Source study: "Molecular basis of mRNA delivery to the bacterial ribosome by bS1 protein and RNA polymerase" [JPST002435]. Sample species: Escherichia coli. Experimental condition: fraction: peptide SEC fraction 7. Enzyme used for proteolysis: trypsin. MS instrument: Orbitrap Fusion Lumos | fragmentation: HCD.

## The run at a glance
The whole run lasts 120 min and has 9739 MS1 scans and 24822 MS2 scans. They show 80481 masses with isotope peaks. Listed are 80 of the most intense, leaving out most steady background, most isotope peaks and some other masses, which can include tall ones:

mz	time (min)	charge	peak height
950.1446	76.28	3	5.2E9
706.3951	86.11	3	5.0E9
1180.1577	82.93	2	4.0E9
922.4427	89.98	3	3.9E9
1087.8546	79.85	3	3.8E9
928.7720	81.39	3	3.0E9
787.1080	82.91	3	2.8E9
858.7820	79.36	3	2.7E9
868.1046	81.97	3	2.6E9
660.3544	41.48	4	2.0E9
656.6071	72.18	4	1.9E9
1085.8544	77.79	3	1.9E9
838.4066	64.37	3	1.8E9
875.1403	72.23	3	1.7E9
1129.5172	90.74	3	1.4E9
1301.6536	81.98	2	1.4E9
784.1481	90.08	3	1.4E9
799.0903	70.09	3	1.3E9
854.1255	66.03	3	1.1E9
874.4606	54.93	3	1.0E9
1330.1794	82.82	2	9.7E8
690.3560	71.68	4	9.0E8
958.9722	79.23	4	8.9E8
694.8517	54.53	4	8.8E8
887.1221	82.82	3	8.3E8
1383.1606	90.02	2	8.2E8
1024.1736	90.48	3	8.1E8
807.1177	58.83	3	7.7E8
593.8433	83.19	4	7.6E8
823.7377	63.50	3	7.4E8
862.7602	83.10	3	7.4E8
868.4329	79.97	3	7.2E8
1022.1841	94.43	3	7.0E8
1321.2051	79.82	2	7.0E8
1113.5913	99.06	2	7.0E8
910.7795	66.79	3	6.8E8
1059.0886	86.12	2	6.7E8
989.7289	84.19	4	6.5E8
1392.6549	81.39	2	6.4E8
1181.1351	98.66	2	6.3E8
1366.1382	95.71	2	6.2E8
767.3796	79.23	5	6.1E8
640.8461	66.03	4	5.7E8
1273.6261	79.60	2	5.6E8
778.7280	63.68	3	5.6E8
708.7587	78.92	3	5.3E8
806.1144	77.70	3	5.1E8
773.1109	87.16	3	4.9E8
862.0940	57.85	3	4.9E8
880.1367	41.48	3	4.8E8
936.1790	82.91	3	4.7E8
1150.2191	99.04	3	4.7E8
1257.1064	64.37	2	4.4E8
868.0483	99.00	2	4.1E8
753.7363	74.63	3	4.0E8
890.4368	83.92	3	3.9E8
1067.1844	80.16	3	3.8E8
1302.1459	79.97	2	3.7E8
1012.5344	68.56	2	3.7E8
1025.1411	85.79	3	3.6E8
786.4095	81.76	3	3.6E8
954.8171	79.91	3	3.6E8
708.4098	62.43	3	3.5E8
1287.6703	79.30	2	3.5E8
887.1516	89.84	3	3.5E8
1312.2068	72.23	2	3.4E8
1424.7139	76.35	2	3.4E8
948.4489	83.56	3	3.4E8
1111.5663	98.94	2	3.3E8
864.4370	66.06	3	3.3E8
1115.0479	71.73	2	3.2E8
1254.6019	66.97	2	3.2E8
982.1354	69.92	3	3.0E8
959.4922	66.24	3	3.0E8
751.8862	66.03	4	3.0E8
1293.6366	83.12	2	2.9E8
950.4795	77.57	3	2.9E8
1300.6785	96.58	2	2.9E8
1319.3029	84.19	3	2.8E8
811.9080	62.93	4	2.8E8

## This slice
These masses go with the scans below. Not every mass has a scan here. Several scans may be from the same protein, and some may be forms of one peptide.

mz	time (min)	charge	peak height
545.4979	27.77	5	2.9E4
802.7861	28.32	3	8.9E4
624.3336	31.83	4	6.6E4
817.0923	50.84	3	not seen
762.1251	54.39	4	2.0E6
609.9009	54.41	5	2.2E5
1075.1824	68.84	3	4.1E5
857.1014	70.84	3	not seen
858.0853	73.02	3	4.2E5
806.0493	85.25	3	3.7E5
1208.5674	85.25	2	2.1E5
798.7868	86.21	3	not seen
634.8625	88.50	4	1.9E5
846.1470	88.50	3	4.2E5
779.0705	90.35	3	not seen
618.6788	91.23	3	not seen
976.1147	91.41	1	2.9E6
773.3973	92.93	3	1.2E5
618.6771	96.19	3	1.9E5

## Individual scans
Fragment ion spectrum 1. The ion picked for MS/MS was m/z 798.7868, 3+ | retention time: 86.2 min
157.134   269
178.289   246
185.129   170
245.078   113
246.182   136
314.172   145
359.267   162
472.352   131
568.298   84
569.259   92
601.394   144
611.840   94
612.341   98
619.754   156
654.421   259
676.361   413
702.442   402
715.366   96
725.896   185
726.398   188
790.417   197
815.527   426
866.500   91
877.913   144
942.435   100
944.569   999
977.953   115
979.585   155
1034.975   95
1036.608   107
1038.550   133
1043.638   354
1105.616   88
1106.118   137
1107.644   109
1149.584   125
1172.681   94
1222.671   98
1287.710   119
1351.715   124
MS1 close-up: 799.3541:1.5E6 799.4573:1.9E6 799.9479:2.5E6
Identified fragments: y2+ 246.18, y3+ 359.27, y4+ 472.35, y5+ 601.39, y6+ 702.44, y7+ 815.53, y8+ 944.57, y9+ 1043.64, y10+ 1172.68, y11+ 1287.71, y20++ 1105.62, b2+ 185.13, b3+ 314.17, b6+ 654.42, b8+ 866.50, b9+ 979.59, b10+ 1036.61, b11+ 1107.64, b12+ 1222.67, b12++ 611.84, b13+ 1351.72, b13++ 676.36, b14++ 725.90, b15++ 790.42, a2+ 157.13, internal-DE 245.08, internal-PDIGAD 569.26, b12++ 13C 612.34, b14++ 13C 726.40, y20++ 13C 1106.12
Peptide call: AIEIKVPDIGADEVEITEILVK (confidence 99%)

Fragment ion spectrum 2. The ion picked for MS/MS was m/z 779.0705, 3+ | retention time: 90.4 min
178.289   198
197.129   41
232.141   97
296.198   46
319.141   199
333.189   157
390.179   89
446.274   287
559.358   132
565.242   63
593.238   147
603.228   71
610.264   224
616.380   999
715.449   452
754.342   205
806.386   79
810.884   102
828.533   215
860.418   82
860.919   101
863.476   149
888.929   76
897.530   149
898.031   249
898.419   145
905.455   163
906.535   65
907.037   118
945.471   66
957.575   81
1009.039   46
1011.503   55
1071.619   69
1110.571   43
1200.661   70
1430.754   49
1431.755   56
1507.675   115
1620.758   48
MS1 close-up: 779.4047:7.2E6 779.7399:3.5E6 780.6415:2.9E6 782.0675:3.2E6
Identified fragments: y2+ 232.14, y3+ 333.19, y4+ 446.27, y5+ 559.36, y6+ 616.38, y7+ 715.45, y8+ 828.53, y9+ 957.58, y10+ 1071.62, y11+ 1200.66, y13+ 1430.75, y16++ 863.48, y19++ 1009.04, b3+ 319.14, b4+ 390.18, b6+ 610.26, b8+ 806.39, b9+ 905.46, b14+ 1507.68, b15+ 1620.76, b6-NH3+ 593.24, internal-PV 197.13, internal-PVV 296.20, y13+ 13C 1431.76
Peptide call: NGFAGYPVVTEENELVGIITGR (confidence 99%)

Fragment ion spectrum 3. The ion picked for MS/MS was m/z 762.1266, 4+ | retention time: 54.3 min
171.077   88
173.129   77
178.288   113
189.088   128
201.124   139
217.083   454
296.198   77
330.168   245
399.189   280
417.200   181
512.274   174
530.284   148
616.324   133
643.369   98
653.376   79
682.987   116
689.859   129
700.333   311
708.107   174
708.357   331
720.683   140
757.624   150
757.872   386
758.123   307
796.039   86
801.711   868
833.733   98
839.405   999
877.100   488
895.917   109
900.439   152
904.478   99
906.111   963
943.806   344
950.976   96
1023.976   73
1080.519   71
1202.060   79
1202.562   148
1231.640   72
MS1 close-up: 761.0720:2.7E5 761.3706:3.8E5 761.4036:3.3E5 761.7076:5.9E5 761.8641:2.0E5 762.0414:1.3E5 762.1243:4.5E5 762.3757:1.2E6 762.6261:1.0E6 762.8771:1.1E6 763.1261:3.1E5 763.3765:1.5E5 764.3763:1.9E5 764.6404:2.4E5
Identified fragments: y6+ 653.38, y8+ 904.48, y11+ 1231.64, y11++ 616.32, y12++ 689.86, y15++ 895.92, y17++ 1023.98, y17+++ 682.99, y18++ 1080.52, y18+++ 720.68, y20++ 1202.06, y20+++ 801.71, y21+++ 839.41, y22+++ 877.10, y23+++ 906.11, y24+++ 943.81, y24++++ 708.11, b2+ 217.08, b3+ 330.17, b4+ 417.20, b5+ 530.28, b6+ 643.37, y2-NH3+ 201.12, b4-H2O+ 399.19, b5-H2O+ 512.27, a2+ 189.09, precursor-H2O++++ 757.62, precursor-NH3++++ 757.87, y24++++ 13C 708.36, precursor-NH3++++ 13C 758.12, y20++ 13C 1202.56
Peptide call: TDLSLLNELQQHC[+57.0215]DFPMVNHAVHQAK (confidence 90%)

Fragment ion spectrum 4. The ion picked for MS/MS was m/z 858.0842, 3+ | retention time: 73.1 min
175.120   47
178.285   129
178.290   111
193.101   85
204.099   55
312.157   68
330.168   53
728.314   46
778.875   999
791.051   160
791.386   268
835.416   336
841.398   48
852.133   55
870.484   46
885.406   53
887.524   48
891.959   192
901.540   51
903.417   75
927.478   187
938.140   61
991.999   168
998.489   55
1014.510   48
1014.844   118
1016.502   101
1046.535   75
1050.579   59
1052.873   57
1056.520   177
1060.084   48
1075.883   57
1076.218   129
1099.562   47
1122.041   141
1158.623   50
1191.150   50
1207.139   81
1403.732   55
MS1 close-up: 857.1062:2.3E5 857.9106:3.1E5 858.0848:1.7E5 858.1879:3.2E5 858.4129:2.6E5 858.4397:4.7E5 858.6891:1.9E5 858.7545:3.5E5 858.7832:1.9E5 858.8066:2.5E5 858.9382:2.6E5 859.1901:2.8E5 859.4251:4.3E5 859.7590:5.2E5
Identified fragments: y1+ 175.12, y13++ 778.88, y14++ 835.42, y15++ 891.96, y16++ 927.48, y17++ 992.00, y18++ 1056.52, y19++ 1122.04, b3+ 330.17, b8+ 903.42, b9+ 1016.50, b3-H2O+ 312.16, b8-H2O+ 885.41, b9-H2O+ 998.49
Peptide call: ESIMEEALLPPVEDFPDAEERR (confidence 90%)

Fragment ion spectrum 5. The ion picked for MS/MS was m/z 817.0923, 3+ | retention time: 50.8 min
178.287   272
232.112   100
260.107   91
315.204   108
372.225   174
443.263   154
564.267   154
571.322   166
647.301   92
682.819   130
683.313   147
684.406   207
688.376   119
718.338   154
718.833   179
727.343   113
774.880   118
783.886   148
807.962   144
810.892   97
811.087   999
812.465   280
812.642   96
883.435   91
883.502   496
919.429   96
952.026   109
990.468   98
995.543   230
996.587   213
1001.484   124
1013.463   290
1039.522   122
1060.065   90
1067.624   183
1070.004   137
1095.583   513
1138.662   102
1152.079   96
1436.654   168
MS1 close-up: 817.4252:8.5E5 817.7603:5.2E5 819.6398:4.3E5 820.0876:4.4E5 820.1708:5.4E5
Identified fragments: y3+ 315.20, y4+ 372.23, y5+ 443.26, y6+ 571.32, y7+ 684.41, y8+ 812.47, y9+ 883.50, y10+ 996.59, y11+ 1067.62, y12+ 1138.66, y20++ 952.03, y21++ 995.54, y22++ 1060.07, y23++ 1095.58, b2+ 260.11, b15++ 727.34, b16++ 783.89, b18++ 883.44, b21++ 1039.52, b24++ 1152.08, b13-H2O++ 647.30, b14-H2O++ 682.82, b14-NH3++ 683.31, b15-NH3+ 1436.65, b15-H2O++ 718.34, b15-NH3++ 718.83, b16-H2O++ 774.88, b17-NH3++ 810.89, a2+ 232.11, precursor-H2O+++ 811.09
Peptide call: QMAESGVTLHADAAALAQLQAGPAK (confidence 99%)

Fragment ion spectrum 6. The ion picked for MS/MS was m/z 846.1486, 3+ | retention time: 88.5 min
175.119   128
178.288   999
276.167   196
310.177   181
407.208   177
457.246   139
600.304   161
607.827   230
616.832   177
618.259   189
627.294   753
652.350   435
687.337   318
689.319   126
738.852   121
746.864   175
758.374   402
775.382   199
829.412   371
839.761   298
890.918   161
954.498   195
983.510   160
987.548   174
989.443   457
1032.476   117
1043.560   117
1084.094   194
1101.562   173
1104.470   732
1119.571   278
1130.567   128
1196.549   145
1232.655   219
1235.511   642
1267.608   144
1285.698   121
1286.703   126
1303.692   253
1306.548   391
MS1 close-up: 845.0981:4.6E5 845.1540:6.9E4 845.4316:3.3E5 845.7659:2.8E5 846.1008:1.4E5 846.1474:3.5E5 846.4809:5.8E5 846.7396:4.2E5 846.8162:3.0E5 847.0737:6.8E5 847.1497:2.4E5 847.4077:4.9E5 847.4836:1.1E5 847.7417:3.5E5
Identified fragments: y20++ 1084.09
Peptide call: GALKAENAVDFSGLIHQAIVILEK (confidence 60%)

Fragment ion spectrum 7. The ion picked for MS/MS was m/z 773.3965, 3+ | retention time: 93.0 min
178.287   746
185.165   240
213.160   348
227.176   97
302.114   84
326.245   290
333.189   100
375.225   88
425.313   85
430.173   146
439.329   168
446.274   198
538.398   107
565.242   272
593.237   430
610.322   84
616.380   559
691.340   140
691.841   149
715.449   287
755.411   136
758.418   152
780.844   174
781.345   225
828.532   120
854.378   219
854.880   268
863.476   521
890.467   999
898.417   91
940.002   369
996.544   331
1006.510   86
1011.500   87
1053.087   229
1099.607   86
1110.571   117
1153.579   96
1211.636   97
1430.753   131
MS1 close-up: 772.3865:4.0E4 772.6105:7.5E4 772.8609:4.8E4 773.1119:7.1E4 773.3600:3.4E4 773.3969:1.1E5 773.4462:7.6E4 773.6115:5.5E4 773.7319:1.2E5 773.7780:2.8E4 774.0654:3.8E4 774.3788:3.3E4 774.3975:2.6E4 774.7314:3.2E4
Identified fragments: y3+ 333.19, y4+ 446.27, y6+ 616.38, y7+ 715.45, y8+ 828.53, y13+ 1430.75, y16++ 863.48, b3+ 302.11, b5+ 430.17, b6+ 593.24, a6+ 565.24
Peptide call: N[-17.0265]GFAGYPVVTEENELVGIITGR (confidence 35%)

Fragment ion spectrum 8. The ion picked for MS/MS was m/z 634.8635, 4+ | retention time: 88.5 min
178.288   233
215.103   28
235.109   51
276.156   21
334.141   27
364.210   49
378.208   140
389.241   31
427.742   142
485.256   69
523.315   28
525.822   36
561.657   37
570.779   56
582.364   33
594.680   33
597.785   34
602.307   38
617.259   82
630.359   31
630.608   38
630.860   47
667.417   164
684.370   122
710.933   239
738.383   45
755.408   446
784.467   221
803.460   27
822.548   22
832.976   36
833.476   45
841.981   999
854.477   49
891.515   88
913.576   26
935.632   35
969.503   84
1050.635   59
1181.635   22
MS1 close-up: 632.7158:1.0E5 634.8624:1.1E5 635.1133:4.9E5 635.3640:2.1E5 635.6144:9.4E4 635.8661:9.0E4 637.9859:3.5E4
Identified fragments: y2+ 276.16, y3+ 389.24, y8+ 913.58, y9+ 1050.64, y9++ 525.82, y10++ 582.36, y12++ 667.42, y13++ 710.93, y14++ 784.47, y14+++ 523.32, y15++ 841.98, y15+++ 561.66, y16++ 891.52, y16+++ 594.68, y22+++ 803.46, b7+ 684.37, b8+ 755.41, b8++ 378.21, b9+ 854.48, b9++ 427.74, b10+ 969.50, b10++ 485.26, b12++ 602.31, y15-H2O++ 832.98, y15-NH3++ 833.48, b8-NH3+ 738.38, precursor-H2O++++ 630.36, precursor-NH3++++ 630.61, internal-VD 215.10, internal-FS 235.11, precursor-NH3++++ 13C 630.86
Peptide call: GALKAENAVDFSGLIHQAIVILEK (confidence 99%)

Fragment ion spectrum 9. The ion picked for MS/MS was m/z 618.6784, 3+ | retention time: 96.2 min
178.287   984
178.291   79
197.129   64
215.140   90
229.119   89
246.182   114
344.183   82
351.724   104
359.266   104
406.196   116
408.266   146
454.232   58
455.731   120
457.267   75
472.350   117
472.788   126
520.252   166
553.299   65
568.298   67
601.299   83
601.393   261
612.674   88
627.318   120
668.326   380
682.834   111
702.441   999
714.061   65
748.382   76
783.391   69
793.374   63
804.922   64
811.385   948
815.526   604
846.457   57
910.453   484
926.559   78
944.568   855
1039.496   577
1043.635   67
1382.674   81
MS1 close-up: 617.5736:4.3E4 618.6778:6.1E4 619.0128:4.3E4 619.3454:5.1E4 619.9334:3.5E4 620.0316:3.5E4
Against scan 1, the neutral mass is about 540.33 Da lighter. The peaks in common include that scan's y2+, y3+, y4+, y5+, y6+, y7+, y8+ and y9+. Moved by the same mass: scan 1's b13+ to 811.39 (b8+ here).
Identified fragments: y2+ 246.18, y3+ 359.27, y4+ 472.35, y5+ 601.39, y6+ 702.44, y6++ 351.72, y7+ 815.53, y7++ 408.27, y8+ 944.57, y8++ 472.79, y9+ 1043.64, b2+ 197.13, b6+ 553.30, b7+ 668.33, b8+ 811.39, b9+ 910.45, b10+ 1039.50, b13+ 1382.67, y8-H2O+ 926.56, b8-H2O+ 793.37, a8+ 783.39, precursor-H2O+++ 612.67, internal-IT 215.14, internal-DI 229.12, internal-EIT 344.18, internal-PDIGA 454.23, internal-ITEI 457.27
Peptide call: VPDIGADE[+14.0157]VEITEILVK (confidence 80%); or PVDIGADE[+14.0157]VEITEILVK (confidence 5%)
Two adjacent residues could be the other way round.

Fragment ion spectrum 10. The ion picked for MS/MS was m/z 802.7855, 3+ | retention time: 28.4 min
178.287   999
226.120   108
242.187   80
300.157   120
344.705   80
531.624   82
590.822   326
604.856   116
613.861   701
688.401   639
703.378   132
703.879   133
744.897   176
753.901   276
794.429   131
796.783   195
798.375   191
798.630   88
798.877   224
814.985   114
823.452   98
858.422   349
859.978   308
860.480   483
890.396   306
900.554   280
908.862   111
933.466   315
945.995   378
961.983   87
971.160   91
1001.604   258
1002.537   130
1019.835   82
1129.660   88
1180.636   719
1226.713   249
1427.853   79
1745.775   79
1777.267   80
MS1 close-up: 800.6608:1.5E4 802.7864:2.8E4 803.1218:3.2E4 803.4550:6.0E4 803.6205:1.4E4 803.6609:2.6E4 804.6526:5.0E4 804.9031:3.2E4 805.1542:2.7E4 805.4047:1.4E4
Identified fragments: y6+ 688.40, y6++ 344.71, y8+ 900.55, y9+ 1001.60, y10+ 1129.66, y11+ 1226.71, y11++ 613.86, b11+ 1180.64, b11++ 590.82, b13++ 703.38, b14++ 753.90, b16++ 859.98, y11-H2O++ 604.86, b14-H2O++ 744.90, b15-H2O++ 794.43, precursor-H2O+++ 796.78, internal-PQ 226.12, internal-PTT 300.16, b13++ 13C 703.88, b16++ 13C 860.48
Peptide call: VKKHESGVVTDPQTVLPTTTLR (confidence 60%)

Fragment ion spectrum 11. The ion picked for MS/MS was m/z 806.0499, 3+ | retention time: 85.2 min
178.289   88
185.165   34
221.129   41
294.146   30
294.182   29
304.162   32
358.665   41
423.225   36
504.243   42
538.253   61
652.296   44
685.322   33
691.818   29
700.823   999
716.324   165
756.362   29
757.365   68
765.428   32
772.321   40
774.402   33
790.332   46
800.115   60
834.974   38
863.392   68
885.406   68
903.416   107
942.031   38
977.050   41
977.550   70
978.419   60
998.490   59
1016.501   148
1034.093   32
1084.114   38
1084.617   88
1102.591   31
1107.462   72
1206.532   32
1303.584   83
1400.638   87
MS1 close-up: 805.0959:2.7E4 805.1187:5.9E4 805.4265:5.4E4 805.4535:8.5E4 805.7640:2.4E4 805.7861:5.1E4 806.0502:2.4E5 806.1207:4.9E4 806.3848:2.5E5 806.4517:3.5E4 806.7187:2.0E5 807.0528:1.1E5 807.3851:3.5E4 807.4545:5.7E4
Compared with scan 4, the neutral mass is about 156.10 Da lighter. Recurring here: that scan's b8+ and b9+. Shifted by that mass, divided by the ion's charge: scan 4's y13++ to 700.82 (y12++ here), y14++ to 757.37 (y13++ here).
Identified fragments: y2+ 304.16, y4+ 504.24, y6+ 716.32, y6++ 358.67, y7+ 863.39, y8+ 978.42, y9+ 1107.46, y10+ 1206.53, y11+ 1303.58, y11++ 652.30, y12+ 1400.64, y12++ 700.82, y13++ 757.37, b7+ 790.33, b8+ 903.42, b9+ 1016.50, y12-H2O++ 691.82, b7-H2O+ 772.32, b8-H2O+ 885.41, b9-H2O+ 998.49, internal-PPV 294.18, internal-PPVE 423.23, internal-PPVED 538.25, internal-PPVEDF 685.32
Peptide call: ESIMEEALLPPVEDFPDAEER (confidence 99%)

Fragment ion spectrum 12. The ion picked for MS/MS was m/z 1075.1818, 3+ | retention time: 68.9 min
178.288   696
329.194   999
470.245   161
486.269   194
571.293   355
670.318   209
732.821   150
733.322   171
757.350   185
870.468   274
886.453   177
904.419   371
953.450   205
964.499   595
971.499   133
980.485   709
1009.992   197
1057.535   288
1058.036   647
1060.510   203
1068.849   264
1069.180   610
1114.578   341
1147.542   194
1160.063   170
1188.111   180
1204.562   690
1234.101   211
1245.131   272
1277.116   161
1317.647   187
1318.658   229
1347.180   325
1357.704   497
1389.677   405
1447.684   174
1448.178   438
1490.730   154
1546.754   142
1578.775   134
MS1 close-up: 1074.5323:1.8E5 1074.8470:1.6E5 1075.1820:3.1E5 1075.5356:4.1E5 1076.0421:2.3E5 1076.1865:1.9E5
Identified fragments: y3+ 329.19, y6+ 670.32, y7+ 757.35, y8+ 904.42, y10+ 1060.51, y11+ 1147.54, y12+ 1204.56, y13+ 1317.65, y15+ 1546.75, b11++ 732.82, b15++ 953.45, b16++ 1009.99, b20++ 1160.06, b22++ 1277.12, b25++ 1447.68, precursor-H2O+++ 1068.85, precursor-NH3+++ 1069.18, b11++ 13C 733.32, y13+ 13C 1318.66, b25++ 13C 1448.18
Peptide call: EYYEKDEELHQVLTQIGSGVFSPEDPGR selected as M+1 (confidence 90%)

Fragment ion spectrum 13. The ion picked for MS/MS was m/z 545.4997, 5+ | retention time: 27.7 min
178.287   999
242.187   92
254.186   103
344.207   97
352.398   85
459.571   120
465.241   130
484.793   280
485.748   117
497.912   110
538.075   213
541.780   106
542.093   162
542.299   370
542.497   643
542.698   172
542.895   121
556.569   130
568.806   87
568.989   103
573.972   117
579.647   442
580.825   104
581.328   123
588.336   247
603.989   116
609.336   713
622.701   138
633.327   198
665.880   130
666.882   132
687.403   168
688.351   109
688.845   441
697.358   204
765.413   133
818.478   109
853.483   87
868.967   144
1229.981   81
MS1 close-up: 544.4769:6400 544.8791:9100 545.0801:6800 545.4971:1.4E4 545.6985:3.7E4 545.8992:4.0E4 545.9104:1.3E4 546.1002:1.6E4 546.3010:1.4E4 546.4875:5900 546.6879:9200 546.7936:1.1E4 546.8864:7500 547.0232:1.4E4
Identified fragments: y10++ 568.81, y11++ 633.33, y12++ 697.36, y12+++ 465.24, y21+++ 765.41, b11++ 580.83, b12++ 609.34, b13++ 665.88, y12-H2O++ 688.35, y12-NH3++ 688.85, precursor-NH3^5 542.09, precursor-NH3^5 13C 542.30, precursor-NH3^5 13C2 542.50, precursor-NH3^5 13C3 542.70, b11++ 13C 581.33
Peptide call: TKAEFVRISGAGIQESHVHDVTITK (confidence 90%)

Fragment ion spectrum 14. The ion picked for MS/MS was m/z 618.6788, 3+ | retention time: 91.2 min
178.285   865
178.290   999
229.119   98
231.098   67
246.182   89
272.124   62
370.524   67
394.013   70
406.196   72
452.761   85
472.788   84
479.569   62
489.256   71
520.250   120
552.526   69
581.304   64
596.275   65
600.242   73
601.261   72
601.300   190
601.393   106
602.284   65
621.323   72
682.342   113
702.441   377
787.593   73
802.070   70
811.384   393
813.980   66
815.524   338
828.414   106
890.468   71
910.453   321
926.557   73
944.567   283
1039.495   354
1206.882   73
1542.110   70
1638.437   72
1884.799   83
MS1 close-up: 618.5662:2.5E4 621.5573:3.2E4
Identified fragments: -
Peptide call: unknown

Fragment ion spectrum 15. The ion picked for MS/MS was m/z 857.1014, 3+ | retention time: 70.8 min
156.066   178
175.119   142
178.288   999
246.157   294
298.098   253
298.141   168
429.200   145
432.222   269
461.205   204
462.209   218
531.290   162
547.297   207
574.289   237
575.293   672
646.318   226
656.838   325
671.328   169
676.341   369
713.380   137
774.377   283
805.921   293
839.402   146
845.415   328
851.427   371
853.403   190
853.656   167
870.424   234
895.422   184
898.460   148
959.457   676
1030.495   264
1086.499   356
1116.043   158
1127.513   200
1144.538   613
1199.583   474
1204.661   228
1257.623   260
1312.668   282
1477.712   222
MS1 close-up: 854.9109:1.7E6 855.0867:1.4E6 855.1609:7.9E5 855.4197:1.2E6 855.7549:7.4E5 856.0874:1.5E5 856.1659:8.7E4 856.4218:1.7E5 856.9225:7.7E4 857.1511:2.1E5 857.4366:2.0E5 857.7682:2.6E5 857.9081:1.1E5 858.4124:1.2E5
Identified fragments: y1+ 175.12, y2+ 246.16, y4+ 432.22, y5+ 531.29, y6+ 646.32, y7+ 774.38, y8+ 845.42, y9+ 959.46, y10+ 1030.50, y11+ 1144.54, y12+ 1257.62, b4+ 429.20, b6+ 671.33, b8+ 870.42, b10+ 1086.50, b11+ 1199.58, b12+ 1312.67, y11-NH3+ 1127.51, b8-NH3+ 853.40, precursor-NH3+++ 851.43
Peptide call: IADELEAQSEIILNANAQDVADAR (confidence 99%)

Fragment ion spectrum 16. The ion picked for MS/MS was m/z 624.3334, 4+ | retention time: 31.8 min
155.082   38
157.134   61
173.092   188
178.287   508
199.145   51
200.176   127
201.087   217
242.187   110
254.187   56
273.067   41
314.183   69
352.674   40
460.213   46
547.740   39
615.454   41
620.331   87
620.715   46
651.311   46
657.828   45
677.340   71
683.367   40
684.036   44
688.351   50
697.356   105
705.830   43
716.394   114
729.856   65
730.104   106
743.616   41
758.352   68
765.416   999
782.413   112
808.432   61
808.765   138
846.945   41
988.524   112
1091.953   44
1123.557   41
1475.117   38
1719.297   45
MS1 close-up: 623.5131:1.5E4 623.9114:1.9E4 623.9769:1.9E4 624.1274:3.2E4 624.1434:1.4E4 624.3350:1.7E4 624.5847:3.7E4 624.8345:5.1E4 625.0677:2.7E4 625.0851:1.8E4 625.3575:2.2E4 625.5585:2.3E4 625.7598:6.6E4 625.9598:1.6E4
Identified fragments: y12++ 697.36, y14++ 782.41, y19+++ 683.37, y20+++ 716.39, y21+++ 765.42, y22+++ 808.43, b2+ 201.09, b10+ 988.52, y12-H2O++ 688.35, a2+ 173.09, y22+++ 13C 808.77
Peptide call: AEFVRISGAGIQESHVHDVTITK (confidence 90%)

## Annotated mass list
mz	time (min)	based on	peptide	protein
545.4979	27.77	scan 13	TKAEFVRISGAGIQESHVHDVTITK	guaB
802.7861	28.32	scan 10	VKKHESGVVTDPQTVLPTTTLR (uncertain)	guaB, if the peptide is right
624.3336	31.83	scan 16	AEFVRISGAGIQESHVHDVTITK	guaB
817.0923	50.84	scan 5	QMAESGVTLHADAAALAQLQAGPAK	proA
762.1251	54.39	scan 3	TDLSLLNELQQHC[+57.0215]DFPMVNHAVHQAK	glgP
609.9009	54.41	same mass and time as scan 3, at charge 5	TDLSLLNELQQHC[+57.0215]DFPMVNHAVHQAK	glgP
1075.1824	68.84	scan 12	EYYEKDEELHQVLTQIGSGVFSPEDPGR selected as M+1	glgP
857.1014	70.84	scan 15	IADELEAQSEIILNANAQDVADAR	proA
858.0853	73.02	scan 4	ESIMEEALLPPVEDFPDAEERR	helD
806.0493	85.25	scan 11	ESIMEEALLPPVEDFPDAEER	helD
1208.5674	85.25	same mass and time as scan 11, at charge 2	ESIMEEALLPPVEDFPDAEER	helD
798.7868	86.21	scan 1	AIEIKVPDIGADEVEITEILVK	aceF
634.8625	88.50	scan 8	GALKAENAVDFSGLIHQAIVILEK	helD
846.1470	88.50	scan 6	GALKAENAVDFSGLIHQAIVILEK (uncertain)	helD, if the peptide is right
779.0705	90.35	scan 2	NGFAGYPVVTEENELVGIITGR	guaB
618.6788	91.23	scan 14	no label	-
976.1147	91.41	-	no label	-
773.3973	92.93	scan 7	N[-17.0265]GFAGYPVVTEENELVGIITGR (only a guess)	guaB, if the peptide is right
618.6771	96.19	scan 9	VPDIGADE[+14.0157]VEITEILVK (uncertain)	aceF, if the peptide is right

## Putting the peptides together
- Scans 2, 13 and 16: 3 peptides of Inosine-5'-monophosphate dehydrogenase (guaB, P0ADG8). These scans cover residues 116-137 and 455-479 of its 488 residues. Scans 7 and 10 may belong here too.
- Scans 3 and 12: 2 peptides of Glycogen phosphorylase (glgP, P0AC86). These scans cover residues 495-520 and 712-739 of its 815 residues.
- Scans 4, 8 and 11: 3 peptides of DNA helicase IV (helD, P15038). These scans cover residues 401-424 and 623-644 of its 684 residues. Scan 6 may belong here too.
- Scans 5 and 15: 2 peptides of Gamma-glutamyl phosphate reductase (proA, P07004). These scans cover residues 31-54 and 276-300 of its 417 residues.